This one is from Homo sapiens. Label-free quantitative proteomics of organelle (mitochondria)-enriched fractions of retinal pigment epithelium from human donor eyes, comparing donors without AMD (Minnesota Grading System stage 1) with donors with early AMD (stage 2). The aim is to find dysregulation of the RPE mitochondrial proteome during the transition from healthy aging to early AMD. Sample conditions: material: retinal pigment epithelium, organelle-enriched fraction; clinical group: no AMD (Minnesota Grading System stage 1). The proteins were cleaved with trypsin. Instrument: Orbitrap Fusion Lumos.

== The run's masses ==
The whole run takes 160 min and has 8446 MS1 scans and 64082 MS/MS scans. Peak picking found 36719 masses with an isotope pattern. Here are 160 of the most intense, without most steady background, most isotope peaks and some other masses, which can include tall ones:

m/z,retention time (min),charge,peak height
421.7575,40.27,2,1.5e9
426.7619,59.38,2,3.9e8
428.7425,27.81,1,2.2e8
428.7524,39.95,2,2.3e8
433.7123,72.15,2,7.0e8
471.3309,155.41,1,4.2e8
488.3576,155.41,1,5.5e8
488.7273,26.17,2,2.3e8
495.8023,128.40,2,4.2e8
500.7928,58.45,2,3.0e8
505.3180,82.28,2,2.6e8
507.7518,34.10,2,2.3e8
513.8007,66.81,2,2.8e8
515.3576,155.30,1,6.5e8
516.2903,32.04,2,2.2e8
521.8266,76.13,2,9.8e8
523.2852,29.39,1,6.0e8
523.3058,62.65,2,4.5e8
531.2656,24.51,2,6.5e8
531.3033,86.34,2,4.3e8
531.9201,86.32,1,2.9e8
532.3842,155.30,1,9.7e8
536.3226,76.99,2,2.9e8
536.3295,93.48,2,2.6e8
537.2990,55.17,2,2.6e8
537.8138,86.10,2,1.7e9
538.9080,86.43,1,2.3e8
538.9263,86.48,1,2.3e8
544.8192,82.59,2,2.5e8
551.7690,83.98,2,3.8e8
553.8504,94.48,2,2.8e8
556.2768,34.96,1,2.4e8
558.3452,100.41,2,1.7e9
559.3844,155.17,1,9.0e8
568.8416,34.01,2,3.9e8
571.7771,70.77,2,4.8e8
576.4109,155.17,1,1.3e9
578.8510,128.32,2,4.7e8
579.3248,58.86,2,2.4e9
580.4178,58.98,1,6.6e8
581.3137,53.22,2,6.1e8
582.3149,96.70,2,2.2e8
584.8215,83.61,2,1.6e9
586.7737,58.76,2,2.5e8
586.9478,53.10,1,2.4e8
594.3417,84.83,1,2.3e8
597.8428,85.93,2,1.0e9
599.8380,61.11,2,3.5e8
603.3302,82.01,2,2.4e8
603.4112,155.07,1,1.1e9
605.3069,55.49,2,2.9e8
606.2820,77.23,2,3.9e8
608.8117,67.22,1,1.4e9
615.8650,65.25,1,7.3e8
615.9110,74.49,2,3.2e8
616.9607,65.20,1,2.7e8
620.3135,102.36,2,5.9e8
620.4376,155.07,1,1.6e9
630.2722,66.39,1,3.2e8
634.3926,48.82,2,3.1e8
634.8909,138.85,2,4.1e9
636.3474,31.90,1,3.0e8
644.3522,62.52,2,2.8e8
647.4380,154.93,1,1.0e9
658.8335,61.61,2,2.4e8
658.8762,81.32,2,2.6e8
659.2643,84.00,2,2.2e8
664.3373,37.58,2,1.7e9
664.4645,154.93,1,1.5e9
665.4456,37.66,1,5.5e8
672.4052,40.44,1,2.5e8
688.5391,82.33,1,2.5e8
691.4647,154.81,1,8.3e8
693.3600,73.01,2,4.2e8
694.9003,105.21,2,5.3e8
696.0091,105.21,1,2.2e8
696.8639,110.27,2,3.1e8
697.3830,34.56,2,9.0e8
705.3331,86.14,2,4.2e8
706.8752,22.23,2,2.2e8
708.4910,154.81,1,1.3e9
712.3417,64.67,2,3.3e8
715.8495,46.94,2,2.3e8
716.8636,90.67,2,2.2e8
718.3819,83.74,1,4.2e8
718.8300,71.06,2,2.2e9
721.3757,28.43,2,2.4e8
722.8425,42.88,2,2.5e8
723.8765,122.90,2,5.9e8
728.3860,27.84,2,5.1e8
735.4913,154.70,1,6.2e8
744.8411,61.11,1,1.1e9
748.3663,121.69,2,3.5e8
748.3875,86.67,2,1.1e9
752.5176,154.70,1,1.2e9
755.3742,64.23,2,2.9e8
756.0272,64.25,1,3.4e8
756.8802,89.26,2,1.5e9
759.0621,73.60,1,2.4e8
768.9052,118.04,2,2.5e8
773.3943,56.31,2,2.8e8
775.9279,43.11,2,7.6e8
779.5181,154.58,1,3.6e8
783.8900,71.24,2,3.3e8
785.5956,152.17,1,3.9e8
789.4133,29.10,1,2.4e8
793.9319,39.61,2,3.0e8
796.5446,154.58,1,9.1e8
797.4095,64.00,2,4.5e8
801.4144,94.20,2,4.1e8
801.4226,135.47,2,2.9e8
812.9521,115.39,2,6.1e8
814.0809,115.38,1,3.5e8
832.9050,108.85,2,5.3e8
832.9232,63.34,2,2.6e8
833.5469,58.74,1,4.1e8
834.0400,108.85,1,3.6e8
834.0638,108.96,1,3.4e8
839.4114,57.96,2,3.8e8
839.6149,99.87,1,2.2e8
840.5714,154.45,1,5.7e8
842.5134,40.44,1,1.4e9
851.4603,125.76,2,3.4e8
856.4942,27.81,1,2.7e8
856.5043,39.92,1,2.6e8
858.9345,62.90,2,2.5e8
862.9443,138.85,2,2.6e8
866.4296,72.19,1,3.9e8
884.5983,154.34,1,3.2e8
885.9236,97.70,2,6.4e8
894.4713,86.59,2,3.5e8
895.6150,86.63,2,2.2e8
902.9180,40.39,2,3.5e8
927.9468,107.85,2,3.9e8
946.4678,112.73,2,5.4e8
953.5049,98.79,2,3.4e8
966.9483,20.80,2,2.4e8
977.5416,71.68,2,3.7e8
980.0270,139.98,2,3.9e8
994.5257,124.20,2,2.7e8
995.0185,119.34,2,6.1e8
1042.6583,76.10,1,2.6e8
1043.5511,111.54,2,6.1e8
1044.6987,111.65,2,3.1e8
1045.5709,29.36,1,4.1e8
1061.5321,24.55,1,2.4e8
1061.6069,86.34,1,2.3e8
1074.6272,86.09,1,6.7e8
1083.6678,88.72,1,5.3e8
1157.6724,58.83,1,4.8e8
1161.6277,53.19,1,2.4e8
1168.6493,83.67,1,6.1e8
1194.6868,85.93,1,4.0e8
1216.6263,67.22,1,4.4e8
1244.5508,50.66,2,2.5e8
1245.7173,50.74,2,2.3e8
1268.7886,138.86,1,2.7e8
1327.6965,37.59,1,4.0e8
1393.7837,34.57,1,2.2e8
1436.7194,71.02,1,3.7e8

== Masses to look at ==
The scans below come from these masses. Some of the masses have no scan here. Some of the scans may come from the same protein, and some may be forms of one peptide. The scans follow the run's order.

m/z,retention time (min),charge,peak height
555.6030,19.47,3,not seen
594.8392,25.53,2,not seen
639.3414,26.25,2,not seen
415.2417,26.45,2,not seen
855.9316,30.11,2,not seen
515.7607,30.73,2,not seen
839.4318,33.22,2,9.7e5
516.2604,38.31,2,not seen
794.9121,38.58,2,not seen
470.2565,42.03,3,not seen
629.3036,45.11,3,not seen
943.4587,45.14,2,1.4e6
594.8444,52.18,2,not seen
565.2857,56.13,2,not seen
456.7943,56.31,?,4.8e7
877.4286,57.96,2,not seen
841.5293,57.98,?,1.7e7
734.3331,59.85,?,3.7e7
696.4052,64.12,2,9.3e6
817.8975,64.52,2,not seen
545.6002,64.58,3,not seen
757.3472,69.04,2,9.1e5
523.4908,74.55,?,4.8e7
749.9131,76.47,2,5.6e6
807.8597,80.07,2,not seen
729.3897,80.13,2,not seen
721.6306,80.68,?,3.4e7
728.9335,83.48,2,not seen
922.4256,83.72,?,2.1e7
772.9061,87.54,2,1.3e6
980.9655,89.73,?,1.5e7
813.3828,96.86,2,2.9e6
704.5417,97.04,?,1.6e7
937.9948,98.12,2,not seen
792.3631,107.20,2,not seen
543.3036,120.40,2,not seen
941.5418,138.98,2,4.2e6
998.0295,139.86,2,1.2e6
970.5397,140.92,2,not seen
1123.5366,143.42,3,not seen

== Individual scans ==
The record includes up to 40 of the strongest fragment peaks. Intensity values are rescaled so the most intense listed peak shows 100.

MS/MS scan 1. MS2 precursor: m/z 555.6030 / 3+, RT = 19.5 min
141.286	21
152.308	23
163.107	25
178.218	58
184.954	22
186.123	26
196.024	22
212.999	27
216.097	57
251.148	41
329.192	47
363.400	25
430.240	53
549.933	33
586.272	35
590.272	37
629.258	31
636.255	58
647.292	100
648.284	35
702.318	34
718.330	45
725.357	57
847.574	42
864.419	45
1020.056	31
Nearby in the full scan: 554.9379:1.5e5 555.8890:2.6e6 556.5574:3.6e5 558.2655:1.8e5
Peptide call: unidentified

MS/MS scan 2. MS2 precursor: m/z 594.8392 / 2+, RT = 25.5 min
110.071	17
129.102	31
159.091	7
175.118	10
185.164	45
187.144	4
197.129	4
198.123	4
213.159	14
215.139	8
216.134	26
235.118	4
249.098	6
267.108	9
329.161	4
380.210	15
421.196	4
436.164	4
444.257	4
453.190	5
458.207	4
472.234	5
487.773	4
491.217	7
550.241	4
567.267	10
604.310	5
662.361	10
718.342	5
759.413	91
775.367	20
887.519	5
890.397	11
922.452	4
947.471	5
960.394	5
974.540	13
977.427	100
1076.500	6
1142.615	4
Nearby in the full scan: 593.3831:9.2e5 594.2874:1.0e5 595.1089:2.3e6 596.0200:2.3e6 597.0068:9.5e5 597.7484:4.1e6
Peptide call: ITSKPPVQYR [99%]
Peak labels:
mz,ion
175.118,y1
187.144,a2
197.129,b2-H2O
215.139,b2
380.210,y6^2
444.257,y7^2
487.773,y8^2
662.361,y5
759.413,y6
974.540,y8

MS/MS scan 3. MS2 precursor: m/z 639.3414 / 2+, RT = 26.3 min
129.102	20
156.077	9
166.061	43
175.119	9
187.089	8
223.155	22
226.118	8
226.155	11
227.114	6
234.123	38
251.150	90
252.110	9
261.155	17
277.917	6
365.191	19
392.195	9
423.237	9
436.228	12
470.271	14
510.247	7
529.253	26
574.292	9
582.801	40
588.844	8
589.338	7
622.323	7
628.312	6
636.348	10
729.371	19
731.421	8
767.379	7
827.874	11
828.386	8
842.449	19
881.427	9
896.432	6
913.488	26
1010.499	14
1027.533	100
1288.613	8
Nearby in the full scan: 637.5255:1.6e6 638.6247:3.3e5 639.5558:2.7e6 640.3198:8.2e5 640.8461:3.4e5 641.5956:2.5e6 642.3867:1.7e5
Peptide call: IHNAITVHMNK [99%]
Peak labels:
mz,ion
129.102,y1-H2O
223.155,a2
251.150,b2
252.110,int(HN)
261.155,y2
365.191,b3
392.195,y3
436.228,b4
529.253,y4
574.292,y10-NH3^2
582.801,y10^2
729.371,y6
731.421,b7-H2O
842.449,y7
913.488,y8
1010.499,y9-NH3
1027.533,y9

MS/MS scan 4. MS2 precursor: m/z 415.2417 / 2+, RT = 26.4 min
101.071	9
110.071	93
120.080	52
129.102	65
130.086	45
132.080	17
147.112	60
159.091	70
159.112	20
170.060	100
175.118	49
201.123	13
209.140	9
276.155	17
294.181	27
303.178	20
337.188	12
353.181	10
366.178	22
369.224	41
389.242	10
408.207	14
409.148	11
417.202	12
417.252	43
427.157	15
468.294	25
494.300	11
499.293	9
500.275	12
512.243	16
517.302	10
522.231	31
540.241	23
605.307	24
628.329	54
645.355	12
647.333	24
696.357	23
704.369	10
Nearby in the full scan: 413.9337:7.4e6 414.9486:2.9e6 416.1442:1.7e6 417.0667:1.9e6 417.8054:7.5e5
Peptide call: ALQQLEK [90%]
Peak labels:
mz,ion
101.071,imm(Q)
129.102,y1-H2O
130.086,y1-NH3
147.112,y1
276.155,y2
389.242,y3
499.293,y4-H2O
500.275,y4-NH3
517.302,y4
628.329,y5-NH3
645.355,y5

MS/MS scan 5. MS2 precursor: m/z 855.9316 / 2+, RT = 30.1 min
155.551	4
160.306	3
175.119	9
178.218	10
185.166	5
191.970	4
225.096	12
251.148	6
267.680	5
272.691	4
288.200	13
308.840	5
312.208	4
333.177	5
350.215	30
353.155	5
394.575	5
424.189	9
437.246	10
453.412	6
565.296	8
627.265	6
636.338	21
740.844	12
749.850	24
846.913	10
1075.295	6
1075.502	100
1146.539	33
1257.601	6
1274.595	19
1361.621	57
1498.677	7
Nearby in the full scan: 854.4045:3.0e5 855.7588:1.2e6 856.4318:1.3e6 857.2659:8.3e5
Peptide call: VLHSQAPQSSMQEIR [99%]
Peak labels:
mz,ion
175.119,y1
185.166,a2
225.096,int(HS)
251.148,int(LH)
288.200,y2
350.215,b3
353.155,int(HSQ)
424.189,int(HSQA)
437.246,b4
565.296,b5
636.338,b6
740.844,y13-H2O^2
749.850,y13^2
846.913,p-H2O^2
1075.502,y9
1146.539,y10
1274.595,y11
1361.621,y12
1498.677,y13

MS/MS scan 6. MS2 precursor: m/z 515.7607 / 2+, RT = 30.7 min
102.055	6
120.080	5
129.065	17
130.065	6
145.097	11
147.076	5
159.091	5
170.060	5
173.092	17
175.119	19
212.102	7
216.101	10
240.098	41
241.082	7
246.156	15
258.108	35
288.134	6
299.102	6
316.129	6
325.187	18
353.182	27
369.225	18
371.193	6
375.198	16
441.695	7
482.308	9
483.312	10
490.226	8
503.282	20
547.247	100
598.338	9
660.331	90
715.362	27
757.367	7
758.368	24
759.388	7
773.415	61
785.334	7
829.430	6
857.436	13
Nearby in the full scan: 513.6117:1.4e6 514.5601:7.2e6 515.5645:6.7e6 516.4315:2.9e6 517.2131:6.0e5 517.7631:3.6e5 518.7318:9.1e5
Peptide call: EQILGDEAR [99%]
Peak labels:
mz,ion
102.055,a1
175.119,y1
240.098,b2-H2O
241.082,b2-NH3
246.156,y2
258.108,b2
353.182,b3-H2O
371.193,b3
375.198,y3
490.226,y4
547.247,y5
660.331,y6
773.415,y7

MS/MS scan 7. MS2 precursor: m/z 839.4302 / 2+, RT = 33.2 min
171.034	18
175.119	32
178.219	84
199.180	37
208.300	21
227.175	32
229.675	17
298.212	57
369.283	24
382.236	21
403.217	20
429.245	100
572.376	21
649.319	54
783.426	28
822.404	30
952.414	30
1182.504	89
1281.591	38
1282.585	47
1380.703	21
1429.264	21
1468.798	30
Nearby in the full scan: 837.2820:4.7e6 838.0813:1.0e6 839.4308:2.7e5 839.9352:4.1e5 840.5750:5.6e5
Peptide call: LLAVVTESTDAHHER [99%]
Peak labels:
mz,ion
175.119,y1
199.180,a2
227.175,b2
298.212,b3
649.319,y5
952.414,y8
1182.504,y10
1281.591,y11
1282.585,y11 iso1

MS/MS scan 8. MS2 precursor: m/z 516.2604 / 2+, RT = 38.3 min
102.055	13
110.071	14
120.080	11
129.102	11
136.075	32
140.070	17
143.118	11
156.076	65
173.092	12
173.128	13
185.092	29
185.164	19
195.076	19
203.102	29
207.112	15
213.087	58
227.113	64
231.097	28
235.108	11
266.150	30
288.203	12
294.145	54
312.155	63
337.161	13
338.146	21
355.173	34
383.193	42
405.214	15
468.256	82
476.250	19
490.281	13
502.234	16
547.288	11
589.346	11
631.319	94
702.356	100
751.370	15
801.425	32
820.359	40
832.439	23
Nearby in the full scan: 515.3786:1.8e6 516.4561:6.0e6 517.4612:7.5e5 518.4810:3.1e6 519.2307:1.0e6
Peptide call: ETVAYLQAH [99%]
Peak labels:
mz,ion
102.055,a1
110.071,imm(H)
136.075,imm(Y)
156.076,y1
203.102,a2
207.112,int(AY-CO)
213.087,b2-H2O
227.113,y2
231.097,b2
235.108,int(AY)
312.155,b3-H2O
337.161,y3-H2O
338.146,y3-NH3
355.173,y3
383.193,b4-H2O
405.214,int(YLQ)
468.256,y4
476.250,int(AYLQ)
631.319,y5
702.356,y6
801.425,y7

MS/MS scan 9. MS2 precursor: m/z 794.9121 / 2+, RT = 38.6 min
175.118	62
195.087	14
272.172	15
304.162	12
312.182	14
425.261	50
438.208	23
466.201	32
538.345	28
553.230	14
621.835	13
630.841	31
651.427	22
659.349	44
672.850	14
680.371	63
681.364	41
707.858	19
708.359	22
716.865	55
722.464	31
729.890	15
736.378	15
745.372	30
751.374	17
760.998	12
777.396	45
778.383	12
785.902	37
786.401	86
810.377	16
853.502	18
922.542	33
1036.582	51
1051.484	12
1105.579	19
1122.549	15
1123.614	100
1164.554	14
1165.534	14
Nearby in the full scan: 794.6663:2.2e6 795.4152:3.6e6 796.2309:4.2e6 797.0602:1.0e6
Peptide call: VGN[Deamidated]GHSNEAALILHR [99%]
Peak labels:
mz,ion
175.118,y1
195.087,int(GH)
312.182,y2
425.261,y3
438.208,a5
466.201,b5
538.345,y4
553.230,b6
621.835,y11-H2O^2
630.841,y11^2
651.427,y5
659.349,y12^2
707.858,b14^2
708.359,y13-NH3^2
716.865,y13^2
722.464,y6
736.378,y14-H2O^2
745.372,y14^2
785.902,p-H2O^2
786.401,p-NH3^2
922.542,y8
1036.582,y9
1051.484,b11
1123.614,y10
1164.554,b12

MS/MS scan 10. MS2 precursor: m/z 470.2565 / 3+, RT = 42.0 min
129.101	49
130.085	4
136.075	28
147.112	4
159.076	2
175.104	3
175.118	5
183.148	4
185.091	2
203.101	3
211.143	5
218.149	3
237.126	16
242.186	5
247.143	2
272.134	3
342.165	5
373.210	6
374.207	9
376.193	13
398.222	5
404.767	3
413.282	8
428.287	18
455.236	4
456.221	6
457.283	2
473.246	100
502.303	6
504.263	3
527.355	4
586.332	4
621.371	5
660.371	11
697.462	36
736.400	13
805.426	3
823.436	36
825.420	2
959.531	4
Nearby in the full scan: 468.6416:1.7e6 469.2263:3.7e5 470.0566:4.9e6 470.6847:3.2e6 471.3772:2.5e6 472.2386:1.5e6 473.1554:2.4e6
Peptide call: TGYKPLYIPSNR [99%]
Peak labels:
mz,ion
136.075,imm(Y)
159.076,b2
175.118,y1
183.148,int(PL-CO)
185.091,int(PS)
211.143,int(PL)
237.126,y4^2
272.134,y2-NH3
374.207,int(PLY)
376.193,y3
455.236,y4-H2O
456.221,y4-NH3
473.246,y4
502.303,int(YKPL)
586.332,y5
660.371,b6
805.426,b7-H2O
823.436,b7
959.531,y8

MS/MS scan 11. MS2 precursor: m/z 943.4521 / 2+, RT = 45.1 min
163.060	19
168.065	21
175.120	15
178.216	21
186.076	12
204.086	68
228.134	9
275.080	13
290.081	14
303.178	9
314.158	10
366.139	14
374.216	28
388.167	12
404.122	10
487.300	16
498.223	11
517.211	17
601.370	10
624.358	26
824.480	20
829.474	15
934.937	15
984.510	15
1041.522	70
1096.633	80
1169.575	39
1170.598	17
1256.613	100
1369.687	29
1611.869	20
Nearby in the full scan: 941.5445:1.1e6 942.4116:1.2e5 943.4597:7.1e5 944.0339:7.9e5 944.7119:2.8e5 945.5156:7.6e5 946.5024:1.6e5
Peptide call: INC[Carbamidomethyl]ELSQGC[Carbamidomethyl]SLHLAQR [99%]
Peak labels:
mz,ion
175.120,y1
228.134,b2
275.080,int(NC[Carbamidomethyl])
290.081,int(C[Carbamidomethyl]E)
303.178,y2
374.216,y3
388.167,b3
404.122,int(NC[Carbamidomethyl]E)
487.300,y4
517.211,b4
624.358,y5
824.480,y7
934.937,p-NH3^2
984.510,y8
1041.522,y9
1169.575,y10
1256.613,y11
1369.687,y12

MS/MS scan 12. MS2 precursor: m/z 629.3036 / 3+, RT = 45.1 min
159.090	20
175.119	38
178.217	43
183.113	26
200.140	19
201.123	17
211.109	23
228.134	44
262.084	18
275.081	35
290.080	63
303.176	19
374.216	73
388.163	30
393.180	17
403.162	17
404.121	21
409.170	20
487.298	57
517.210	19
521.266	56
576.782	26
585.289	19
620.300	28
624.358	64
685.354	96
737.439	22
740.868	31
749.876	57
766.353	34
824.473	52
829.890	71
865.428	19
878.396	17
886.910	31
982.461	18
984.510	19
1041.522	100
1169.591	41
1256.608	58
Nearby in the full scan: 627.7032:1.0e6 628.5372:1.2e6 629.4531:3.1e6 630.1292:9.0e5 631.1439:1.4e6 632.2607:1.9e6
The same neutral mass as scan 11, at another charge and at about the same time. Shared peaks include that scan's y3, y4, y5, y7, y8, y9, y10 and y11.
Peptide call: INC[Carbamidomethyl]ELSQGC[Carbamidomethyl]SLHLAQR [99%]
Peak labels:
mz,ion
175.119,y1
183.113,int(LS-H2O)
200.140,a2
201.123,int(LS)
211.109,b2-NH3
228.134,b2
262.084,int(C[Carbamidomethyl]E-CO)
275.081,int(NC[Carbamidomethyl])
290.080,int(C[Carbamidomethyl]E)
303.176,y2
374.216,y3
388.163,b3
403.162,int(C[Carbamidomethyl]EL)
404.121,int(NC[Carbamidomethyl]E)
487.298,y4
517.210,b4
521.266,y9^2
576.782,y10-NH3^2
585.289,y10^2
620.300,y11-NH3^2
624.358,y5
685.354,y12^2
737.439,y6
740.868,y13-H2O^2
749.876,y13^2
824.473,y7
829.890,y14^2
878.396,y15-NH3^2
886.910,y15^2
984.510,y8
1041.522,y9
1169.591,y10
1256.608,y11

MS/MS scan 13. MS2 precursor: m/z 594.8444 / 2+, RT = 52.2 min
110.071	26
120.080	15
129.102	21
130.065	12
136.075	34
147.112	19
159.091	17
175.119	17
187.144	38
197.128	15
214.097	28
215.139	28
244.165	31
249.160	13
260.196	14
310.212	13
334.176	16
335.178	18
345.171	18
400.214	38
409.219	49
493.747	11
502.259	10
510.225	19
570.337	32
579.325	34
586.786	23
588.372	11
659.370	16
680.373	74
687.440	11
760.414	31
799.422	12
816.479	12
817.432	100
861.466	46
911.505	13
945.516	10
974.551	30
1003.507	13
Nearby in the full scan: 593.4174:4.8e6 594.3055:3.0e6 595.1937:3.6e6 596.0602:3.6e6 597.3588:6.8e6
Peptide call: LTLTTSQSLPK [99%]
Peak labels:
mz,ion
129.102,y1-H2O
147.112,y1
187.144,a2
197.128,b2-H2O
215.139,b2
244.165,y2
310.212,b3-H2O
659.370,y6
760.414,y7
861.466,y8
945.516,b9
974.551,y9

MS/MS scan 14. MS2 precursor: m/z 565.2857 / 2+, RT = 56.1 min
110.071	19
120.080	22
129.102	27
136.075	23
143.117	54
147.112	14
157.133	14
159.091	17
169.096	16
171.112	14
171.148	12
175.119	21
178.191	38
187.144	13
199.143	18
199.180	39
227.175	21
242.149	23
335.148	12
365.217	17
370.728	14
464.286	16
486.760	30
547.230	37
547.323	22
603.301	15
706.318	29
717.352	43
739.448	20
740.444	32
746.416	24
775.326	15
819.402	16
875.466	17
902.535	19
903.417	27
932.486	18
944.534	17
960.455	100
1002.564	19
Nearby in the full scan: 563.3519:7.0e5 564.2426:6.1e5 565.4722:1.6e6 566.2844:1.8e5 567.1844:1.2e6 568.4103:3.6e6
Peptide call: LLQLDPDC[Carbamidomethyl]R [85%]; or other [15%]
Peak labels:
mz,ion
175.119,y1
199.180,a2
227.175,b2
335.148,y2
547.230,y4

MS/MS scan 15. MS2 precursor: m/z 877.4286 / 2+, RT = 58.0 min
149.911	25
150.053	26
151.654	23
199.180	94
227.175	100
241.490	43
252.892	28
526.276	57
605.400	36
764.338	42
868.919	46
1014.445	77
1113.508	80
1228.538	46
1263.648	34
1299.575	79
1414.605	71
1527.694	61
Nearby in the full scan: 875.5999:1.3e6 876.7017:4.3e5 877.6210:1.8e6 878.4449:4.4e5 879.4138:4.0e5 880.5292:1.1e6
Peptide call: LLLDADVC[Carbamidomethyl]NVDHQNK [99%]
Peak labels:
mz,ion
199.180,a2
227.175,b2
526.276,y4
764.338,y13^2
868.919,p-NH3^2
1014.445,y8
1113.508,y9
1228.538,y10
1299.575,y11
1414.605,y12
1527.694,y13

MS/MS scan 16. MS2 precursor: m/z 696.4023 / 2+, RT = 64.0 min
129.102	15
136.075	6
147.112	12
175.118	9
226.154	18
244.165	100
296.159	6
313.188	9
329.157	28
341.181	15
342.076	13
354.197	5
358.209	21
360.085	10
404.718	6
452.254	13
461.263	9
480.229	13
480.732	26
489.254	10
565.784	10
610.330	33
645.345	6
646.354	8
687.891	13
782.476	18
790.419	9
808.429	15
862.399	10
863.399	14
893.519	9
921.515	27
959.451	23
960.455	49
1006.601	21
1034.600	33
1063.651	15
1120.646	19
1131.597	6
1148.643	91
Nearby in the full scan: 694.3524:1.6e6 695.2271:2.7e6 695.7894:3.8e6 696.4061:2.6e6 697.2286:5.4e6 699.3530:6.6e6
Peptide call: GRDPALPTLLNPK [99%]
Peak labels:
mz,ion
129.102,y1-H2O
147.112,y1
226.154,y2-H2O
244.165,y2
329.157,b3
341.181,y3-NH3
354.197,b7^2
358.209,y3
404.718,b8^2
452.254,b9-H2O^2
461.263,b9^2
610.330,b6
687.891,p-NH3^2
782.476,y7
790.419,b8-H2O
808.429,b8
893.519,a9
921.515,b9
1006.601,a10
1034.600,b10
1063.651,y10
1120.646,a11
1148.643,b11

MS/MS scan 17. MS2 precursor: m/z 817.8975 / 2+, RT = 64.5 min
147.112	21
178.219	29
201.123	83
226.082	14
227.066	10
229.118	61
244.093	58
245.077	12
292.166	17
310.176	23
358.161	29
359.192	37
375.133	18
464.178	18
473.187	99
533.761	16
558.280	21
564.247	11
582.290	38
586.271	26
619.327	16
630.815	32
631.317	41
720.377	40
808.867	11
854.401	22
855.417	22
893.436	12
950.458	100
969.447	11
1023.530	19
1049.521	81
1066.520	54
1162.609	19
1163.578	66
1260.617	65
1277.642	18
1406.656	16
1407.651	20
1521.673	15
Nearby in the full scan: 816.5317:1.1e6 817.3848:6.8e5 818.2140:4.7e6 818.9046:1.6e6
Peptide call: DLEDIVGGGEYKPDK [99%]
Peak labels:
mz,ion
147.112,y1
201.123,a2
226.082,int(GGE-H2O)
227.066,int(ED-H2O)
229.118,b2
244.093,int(GGE)
245.077,int(ED)
292.166,int(YK)
358.161,b3
359.192,y3
473.187,b4
558.280,a5
586.271,b5
630.815,y12-NH3^2
631.317,y12-NH3^2 iso1
893.436,y8
950.458,y9
1049.521,y10
1162.609,y11
1260.617,y12-NH3
1277.642,y12

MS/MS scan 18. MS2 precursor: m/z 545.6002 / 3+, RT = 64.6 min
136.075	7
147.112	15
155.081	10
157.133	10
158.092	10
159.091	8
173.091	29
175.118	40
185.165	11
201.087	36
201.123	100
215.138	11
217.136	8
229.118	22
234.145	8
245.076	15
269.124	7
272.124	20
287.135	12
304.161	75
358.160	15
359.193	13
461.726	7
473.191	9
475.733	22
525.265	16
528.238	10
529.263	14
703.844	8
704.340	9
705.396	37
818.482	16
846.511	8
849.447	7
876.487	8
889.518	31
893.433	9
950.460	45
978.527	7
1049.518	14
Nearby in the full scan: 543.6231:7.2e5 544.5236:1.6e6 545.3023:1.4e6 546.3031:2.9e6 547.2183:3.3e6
Same neutral mass as scan 17, in a different charge state and at about the same time. Shared peaks include that scan's b2, b3, b4, y1, y3, y8, y9 and y10.
Peptide call: DLEDIVGGGEYKPDK [99%]
Peak labels:
mz,ion
136.075,imm(Y)
147.112,y1
201.123,a2
229.118,b2
358.160,b3
359.193,y3
473.191,b4
475.733,y9^2
525.265,y10^2
703.844,y13^2
704.340,y13^2 iso1
893.433,y8
950.460,y9
1049.518,y10

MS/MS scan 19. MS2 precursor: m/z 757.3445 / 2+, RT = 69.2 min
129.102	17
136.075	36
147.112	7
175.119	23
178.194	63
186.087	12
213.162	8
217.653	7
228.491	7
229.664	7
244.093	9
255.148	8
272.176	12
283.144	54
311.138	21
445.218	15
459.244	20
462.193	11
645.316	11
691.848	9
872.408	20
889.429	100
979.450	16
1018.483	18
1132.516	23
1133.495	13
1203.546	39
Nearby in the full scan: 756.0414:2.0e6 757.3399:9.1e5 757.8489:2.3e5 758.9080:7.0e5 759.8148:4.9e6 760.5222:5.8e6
Peptide call: YFANEPFADFHR [99%]
Peak labels:
mz,ion
136.075,imm(Y)
175.119,y1
186.087,int(AN)
244.093,int(NE)
283.144,a2
311.138,b2
445.218,y7^2
459.244,y3
872.408,y7-NH3
889.429,y7
1132.516,y9
1203.546,y10

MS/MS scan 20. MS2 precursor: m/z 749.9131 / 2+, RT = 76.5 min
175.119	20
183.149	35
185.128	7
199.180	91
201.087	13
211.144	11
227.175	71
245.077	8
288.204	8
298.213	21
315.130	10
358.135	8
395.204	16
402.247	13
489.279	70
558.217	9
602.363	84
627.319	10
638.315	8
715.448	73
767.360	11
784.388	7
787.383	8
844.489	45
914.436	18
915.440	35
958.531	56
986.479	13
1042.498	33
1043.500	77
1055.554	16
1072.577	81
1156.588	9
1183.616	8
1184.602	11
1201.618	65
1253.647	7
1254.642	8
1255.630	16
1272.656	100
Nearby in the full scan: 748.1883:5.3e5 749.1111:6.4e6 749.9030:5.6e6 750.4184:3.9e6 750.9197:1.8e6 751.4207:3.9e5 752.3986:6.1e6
Peptide call: LLAENNEIISNIR [99%]
Peak labels:
mz,ion
175.119,y1
185.128,int(LA)
199.180,a2
201.087,int(AE)
227.175,b2
288.204,y2
298.213,b3
315.130,int(AEN)
358.135,int(ENN)
402.247,y3
489.279,y4
602.363,y5
638.315,b6-NH3
715.448,y6
767.360,b7-NH3
784.388,b7
844.489,y7
958.531,y8
1055.554,y9-NH3
1072.577,y9
1183.616,y10-H2O
1184.602,y10-NH3
1201.618,y10
1254.642,y11-H2O
1255.630,y11-NH3
1272.656,y11

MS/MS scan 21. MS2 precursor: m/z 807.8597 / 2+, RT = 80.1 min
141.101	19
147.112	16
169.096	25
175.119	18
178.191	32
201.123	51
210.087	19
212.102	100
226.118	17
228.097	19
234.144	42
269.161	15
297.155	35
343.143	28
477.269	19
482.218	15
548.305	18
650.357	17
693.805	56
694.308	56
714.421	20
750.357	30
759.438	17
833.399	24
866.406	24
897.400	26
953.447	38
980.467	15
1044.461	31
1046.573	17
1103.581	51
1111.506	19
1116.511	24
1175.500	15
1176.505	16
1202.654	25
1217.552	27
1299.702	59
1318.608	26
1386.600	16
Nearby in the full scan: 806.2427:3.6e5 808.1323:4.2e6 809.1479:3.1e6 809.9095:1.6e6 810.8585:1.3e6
Peptide call: DIPNMFM[Oxidation]DSAGSVSK [99%]
Peak labels:
mz,ion
147.112,y1
201.123,a2
234.144,y2
343.143,int(PNM)
477.269,y5
548.305,y6
693.805,y13^2
694.308,y13^2 iso1
750.357,y8
833.399,y9-CH4SO
897.400,y9
980.467,y10-CH4SO
1044.461,y10
1111.506,y11-CH4SO
1175.500,y11
1176.505,y11 iso1
1386.600,y13

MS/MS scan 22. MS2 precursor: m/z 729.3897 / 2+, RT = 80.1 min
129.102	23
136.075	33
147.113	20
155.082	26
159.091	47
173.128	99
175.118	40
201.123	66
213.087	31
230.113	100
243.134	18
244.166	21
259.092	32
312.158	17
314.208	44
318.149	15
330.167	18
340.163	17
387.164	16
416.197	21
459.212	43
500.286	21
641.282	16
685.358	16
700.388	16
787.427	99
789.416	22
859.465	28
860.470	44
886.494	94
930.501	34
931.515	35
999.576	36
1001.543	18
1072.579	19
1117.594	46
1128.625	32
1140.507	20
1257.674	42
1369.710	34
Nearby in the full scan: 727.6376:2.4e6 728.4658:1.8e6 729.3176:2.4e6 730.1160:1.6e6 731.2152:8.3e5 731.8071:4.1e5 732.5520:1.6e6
Peptide call: SIEEIVSFQHLR [99%]
Peak labels:
mz,ion
173.128,a2
175.118,y1
201.123,b2
243.134,int(IE)
259.092,int(EE)
312.158,b3-H2O
330.167,b3
459.212,b4
500.286,y8^2
700.388,y5
787.427,y6
886.494,y7
999.576,y8
1128.625,y9
1257.674,y10

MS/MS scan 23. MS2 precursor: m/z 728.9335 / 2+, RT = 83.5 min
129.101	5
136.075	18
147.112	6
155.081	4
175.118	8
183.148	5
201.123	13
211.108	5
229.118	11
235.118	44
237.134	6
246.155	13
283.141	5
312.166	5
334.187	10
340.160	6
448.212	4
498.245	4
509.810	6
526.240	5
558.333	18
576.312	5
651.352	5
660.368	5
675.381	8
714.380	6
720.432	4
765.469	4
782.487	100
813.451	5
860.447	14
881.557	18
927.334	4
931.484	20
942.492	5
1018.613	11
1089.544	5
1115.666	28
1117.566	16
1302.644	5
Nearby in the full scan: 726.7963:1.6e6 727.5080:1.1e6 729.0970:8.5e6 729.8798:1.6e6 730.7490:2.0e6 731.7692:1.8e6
Peptide call: EVLPHVPLGVIQR [99%]
Peak labels:
mz,ion
175.118,y1
201.123,a2
211.108,b2-H2O
229.118,b2
235.118,int(PH)
237.134,int(HV)
334.187,int(PHV)
509.810,y9^2
558.333,y10^2
576.312,b5
675.381,b6
782.487,y7
881.557,y8
1018.613,y9
1115.666,y10

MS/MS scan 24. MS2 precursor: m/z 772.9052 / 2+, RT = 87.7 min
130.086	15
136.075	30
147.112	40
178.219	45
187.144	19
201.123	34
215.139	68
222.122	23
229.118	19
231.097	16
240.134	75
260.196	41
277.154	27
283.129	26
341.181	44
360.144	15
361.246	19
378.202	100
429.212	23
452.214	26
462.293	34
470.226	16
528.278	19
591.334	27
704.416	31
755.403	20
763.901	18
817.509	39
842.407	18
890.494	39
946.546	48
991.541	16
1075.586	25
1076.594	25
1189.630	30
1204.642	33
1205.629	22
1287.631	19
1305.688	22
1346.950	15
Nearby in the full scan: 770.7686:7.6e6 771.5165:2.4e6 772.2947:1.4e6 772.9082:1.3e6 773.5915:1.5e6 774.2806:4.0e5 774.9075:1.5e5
Peptide call: [Gln->pyro-Glu]-QKTEEELLETTLK [99%]
Peak labels:
mz,ion
130.086,y1-NH3
147.112,y1
187.144,int(TL-CO)
215.139,int(TL)
222.122,b2-H2O
231.097,int(TE)
240.134,b2
260.196,y2
341.181,b3
361.246,y3
452.214,b4-H2O
462.293,y4
470.226,b4
591.334,y5
704.416,y6
763.901,p-H2O^2
817.509,y7
946.546,y8
1075.586,y9
1076.594,y9 iso1
1204.642,y10
1305.688,y11

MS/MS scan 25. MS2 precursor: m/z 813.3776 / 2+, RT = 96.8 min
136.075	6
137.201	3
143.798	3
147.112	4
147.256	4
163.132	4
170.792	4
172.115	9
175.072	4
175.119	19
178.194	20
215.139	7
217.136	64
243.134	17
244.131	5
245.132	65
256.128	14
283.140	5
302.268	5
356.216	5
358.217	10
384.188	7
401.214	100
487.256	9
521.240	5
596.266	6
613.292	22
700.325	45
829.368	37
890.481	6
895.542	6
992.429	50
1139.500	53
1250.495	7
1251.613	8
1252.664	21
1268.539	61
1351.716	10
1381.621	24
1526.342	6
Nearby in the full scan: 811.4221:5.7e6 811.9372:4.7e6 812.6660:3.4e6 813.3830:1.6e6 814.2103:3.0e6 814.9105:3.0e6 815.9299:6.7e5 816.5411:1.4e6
Peptide call: MLIEFYESPDPER [99%]
Peak labels:
mz,ion
136.075,imm(Y)
175.119,y1
215.139,int(IE-CO)
217.136,a2
243.134,int(IE)
245.132,b2
356.216,int(LIE)
358.217,b3
384.188,y3-NH3
401.214,y3
487.256,b4
596.266,y5-NH3
613.292,y5
700.325,y6
829.368,y7
992.429,y8
1139.500,y9
1268.539,y10
1381.621,y11

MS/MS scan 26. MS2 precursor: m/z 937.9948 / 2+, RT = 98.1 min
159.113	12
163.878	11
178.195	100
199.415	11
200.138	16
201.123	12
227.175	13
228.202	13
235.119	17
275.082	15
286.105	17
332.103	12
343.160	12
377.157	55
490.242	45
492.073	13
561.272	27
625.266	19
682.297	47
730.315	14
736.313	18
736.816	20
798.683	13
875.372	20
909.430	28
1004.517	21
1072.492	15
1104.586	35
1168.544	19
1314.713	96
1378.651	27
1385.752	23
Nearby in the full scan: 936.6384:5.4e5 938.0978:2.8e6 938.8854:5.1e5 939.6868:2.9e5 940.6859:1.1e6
Peptide call: [Gln->pyro-Glu]-QHQLAPLPAQAVFASGTR [60%]; or other [40%]
Peak labels:
mz,ion
377.157,b3
490.242,b4
561.272,b5
1104.586,y11
1314.713,y13
1385.752,y14

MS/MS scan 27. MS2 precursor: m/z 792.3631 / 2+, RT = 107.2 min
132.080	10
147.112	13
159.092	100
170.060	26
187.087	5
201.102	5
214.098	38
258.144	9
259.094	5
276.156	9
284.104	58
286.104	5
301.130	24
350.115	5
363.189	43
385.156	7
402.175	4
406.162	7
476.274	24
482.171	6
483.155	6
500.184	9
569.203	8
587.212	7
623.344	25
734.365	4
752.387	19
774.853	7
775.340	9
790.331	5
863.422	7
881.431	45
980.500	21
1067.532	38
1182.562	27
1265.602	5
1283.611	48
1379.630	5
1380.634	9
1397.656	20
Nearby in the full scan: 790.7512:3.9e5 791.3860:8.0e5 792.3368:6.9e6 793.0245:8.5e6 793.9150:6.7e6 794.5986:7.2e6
Peptide call: WNTDSVEEFLSEK [99%]
Peak labels:
mz,ion
147.112,y1
159.092,imm(W)
258.144,y2-H2O
259.094,int(EE)
276.156,y2
284.104,b2-NH3
301.130,b2
363.189,y3
385.156,b3-NH3
402.175,b3
406.162,int(EEF)
476.274,y4
500.184,b4-NH3
587.212,b5-NH3
623.344,y5
752.387,y6
863.422,y7-H2O
881.431,y7
980.500,y8
1067.532,y9
1182.562,y10
1265.602,y11-H2O
1283.611,y11
1379.630,y12-H2O
1380.634,y12-NH3
1397.656,y12

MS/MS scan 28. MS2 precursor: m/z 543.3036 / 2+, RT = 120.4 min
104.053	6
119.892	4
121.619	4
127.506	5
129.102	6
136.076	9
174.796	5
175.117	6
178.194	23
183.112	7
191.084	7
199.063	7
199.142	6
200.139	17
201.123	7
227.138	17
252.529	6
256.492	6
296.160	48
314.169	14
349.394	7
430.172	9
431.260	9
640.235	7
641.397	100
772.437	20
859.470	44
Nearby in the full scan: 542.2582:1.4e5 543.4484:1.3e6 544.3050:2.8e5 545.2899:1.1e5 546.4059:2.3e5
Peptide call: [Acetyl]-ALSMPLNGLK [90%]
Peak labels:
mz,ion
104.053,imm(M)
129.102,y1-H2O
183.112,int(LS-H2O)
199.142,a2
201.123,int(LS)
227.138,b2
296.160,b3-H2O
314.169,b3
431.260,y4
641.397,y6
772.437,y7
859.470,y8

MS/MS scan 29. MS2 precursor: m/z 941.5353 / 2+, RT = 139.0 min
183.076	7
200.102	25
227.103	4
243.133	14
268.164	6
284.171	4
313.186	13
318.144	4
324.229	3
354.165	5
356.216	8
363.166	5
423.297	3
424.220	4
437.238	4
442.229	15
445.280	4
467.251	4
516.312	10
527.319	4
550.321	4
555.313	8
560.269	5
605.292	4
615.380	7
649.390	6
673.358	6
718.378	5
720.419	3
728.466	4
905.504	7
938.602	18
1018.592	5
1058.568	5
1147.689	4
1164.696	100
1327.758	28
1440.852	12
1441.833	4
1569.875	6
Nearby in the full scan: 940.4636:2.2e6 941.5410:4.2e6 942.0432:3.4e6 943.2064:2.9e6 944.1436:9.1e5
Peptide call: AQLELYPEPLLVANAIK [99%]
Peak labels:
mz,ion
183.076,b2-NH3
200.102,b2
227.103,int(PE)
243.133,int(LE)
313.186,b3
324.229,int(PLL)
356.216,int(LEL)
423.297,int(PLLV)
424.220,b4-H2O
437.238,int(PEPL)
442.229,b4
445.280,y4
516.312,y5
527.319,a5
550.321,int(PEPLL)
555.313,b5
615.380,y6
649.390,int(PEPLLV)
718.378,b6
728.466,y7
938.602,y9
1164.696,y11
1327.758,y12
1440.852,y13
1569.875,y14

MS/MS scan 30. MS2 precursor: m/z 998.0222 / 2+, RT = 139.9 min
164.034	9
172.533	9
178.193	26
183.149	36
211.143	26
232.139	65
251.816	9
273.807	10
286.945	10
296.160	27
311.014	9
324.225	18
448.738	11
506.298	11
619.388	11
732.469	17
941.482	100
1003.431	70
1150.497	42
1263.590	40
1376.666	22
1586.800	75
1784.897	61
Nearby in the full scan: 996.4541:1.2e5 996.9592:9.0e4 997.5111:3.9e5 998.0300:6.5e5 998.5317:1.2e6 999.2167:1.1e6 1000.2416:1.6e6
Peptide call: LPPTPLLLFPEEEATN[Deamidated]GR [98%]
Peak labels:
mz,ion
183.149,a2
211.143,b2
232.139,y2
296.160,int(PPT)
324.225,int(PLL)
506.298,b5
619.388,b6
732.469,b7
941.482,y17^2
1003.431,y9
1150.497,y10
1263.590,y11
1376.666,y12
1586.800,y14
1784.897,y16

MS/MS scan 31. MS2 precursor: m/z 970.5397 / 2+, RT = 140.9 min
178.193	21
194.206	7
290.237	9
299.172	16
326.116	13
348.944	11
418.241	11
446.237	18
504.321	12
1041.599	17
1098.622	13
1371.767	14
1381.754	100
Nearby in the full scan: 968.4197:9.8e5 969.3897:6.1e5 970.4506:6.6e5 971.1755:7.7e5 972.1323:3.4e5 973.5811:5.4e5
Peptide call: LANFIPWGPASIQVALSR [90%]
Peak labels:
mz,ion
299.172,b3
418.241,a4
446.237,b4
1041.599,y10
1098.622,y11
1381.754,y13

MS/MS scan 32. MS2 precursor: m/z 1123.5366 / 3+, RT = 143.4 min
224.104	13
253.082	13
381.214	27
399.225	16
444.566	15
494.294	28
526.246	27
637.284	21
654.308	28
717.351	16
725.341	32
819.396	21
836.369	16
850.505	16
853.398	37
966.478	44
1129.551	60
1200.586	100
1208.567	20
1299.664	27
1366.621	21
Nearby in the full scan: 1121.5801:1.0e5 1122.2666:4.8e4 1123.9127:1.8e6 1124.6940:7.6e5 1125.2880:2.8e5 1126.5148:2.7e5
Peptide call: SPLTIC[Carbamidomethyl]FPEYTGPSAFTEAVAYIQAQYESK [90%]
Peak labels:
mz,ion
381.214,b4-H2O
399.225,b4
494.294,b5-H2O
526.246,y4
637.284,y5-NH3
654.308,y5
725.341,y6
819.396,b7
836.369,y7-NH3
853.398,y7
966.478,y8
1129.551,y9
1200.586,y10
1208.567,b10
1299.664,y11
1366.621,b12

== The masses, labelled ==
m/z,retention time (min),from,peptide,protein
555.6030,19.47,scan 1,unknown,-
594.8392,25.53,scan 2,ITSKPPVQYR,ABHD3
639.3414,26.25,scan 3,IHNAITVHMNK,PALS1
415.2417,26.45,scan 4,ALQQLEK,-
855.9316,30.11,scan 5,VLHSQAPQSSMQEIR,ADCK1
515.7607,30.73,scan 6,EQILGDEAR,MOGS
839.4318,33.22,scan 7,LLAVVTESTDAHHER,EMC1
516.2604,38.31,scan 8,ETVAYLQAH,ARHGAP1
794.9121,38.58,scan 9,VGN[Deamidated]GHSNEAALILHR,MAN2A1
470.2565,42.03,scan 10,TGYKPLYIPSNR,PRKCSH
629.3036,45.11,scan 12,INC[Carbamidomethyl]ELSQGC[Carbamidomethyl]SLHLAQR,SORL1
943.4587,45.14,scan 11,INC[Carbamidomethyl]ELSQGC[Carbamidomethyl]SLHLAQR,SORL1
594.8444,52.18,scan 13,LTLTTSQSLPK,HYCC1
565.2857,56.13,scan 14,LLQLDPDC[Carbamidomethyl]R,SELENOF
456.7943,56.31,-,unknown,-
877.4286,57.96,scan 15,LLLDADVC[Carbamidomethyl]NVDHQNK,KANK1
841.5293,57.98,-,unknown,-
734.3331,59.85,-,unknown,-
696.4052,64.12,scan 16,GRDPALPTLLNPK,MOGS
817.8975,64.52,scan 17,DLEDIVGGGEYKPDK,CD99L2
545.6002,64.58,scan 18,DLEDIVGGGEYKPDK,CD99L2
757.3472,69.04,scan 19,YFANEPFADFHR,SORL1
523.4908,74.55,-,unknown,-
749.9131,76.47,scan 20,LLAENNEIISNIR,MAN2A1
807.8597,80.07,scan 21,DIPNMFM[Oxidation]DSAGSVSK,ERLIN2
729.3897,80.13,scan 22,SIEEIVSFQHLR,LRRC8C
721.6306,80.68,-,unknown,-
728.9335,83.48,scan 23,EVLPHVPLGVIQR,AUP1
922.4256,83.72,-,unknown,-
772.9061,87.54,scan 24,[Gln->pyro-Glu]-QKTEEELLETTLK,CES1
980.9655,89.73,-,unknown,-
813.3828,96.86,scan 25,MLIEFYESPDPER,AGPAT5
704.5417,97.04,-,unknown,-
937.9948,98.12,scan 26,[Gln->pyro-Glu]-QHQLAPLPAQAVFASGTR (uncertain),"PIEZO1, if the peptide is right"
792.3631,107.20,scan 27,WNTDSVEEFLSEK,SELENOF
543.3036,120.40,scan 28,[Acetyl]-ALSMPLNGLK,CLIC4
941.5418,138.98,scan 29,AQLELYPEPLLVANAIK,HYCC1
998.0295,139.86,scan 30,LPPTPLLLFPEEEATN[Deamidated]GR,AUP1
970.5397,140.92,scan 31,LANFIPWGPASIQVALSR,TUBG1 (or a close relative)
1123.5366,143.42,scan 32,SPLTIC[Carbamidomethyl]FPEYTGPSAFTEAVAYIQAQYESK,a variant or close relative of GNAO1

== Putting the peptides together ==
- Scans 6 and 16: 2 peptides of Mannosyl-oligosaccharide glucosidase (MOGS, Q13724). These scans cover residues 487-495 and 564-576 of its 837 residues.
- Scans 9 and 20: 2 peptides of Alpha-mannosidase 2 (MAN2A1, Q16706). These scans cover residues 61-73 and 1058-1072 of its 1144 residues.
- Scans 11, 12 and 19: 2 peptides of Sortilin-related receptor (SORL1, Q92673). These scans cover residues 405-416 and 465-480 of its 2214 residues.
- Scans 13 and 29: 2 peptides of Hyccin (HYCC1, Q9BYI3). These scans cover residues 267-283 and 426-436 of its 521 residues.
- Scans 14 and 27: 2 peptides of Selenoprotein F (SELENOF, O60613). These scans cover residues 63-71 and 149-161 of its 165 residues.
- Scans 23 and 30: 2 peptides of Lipid droplet-regulating VLDL assembly factor AUP1 (AUP1, Q9Y679). These scans cover residues 151-168 and 306-318 of its 410 residues.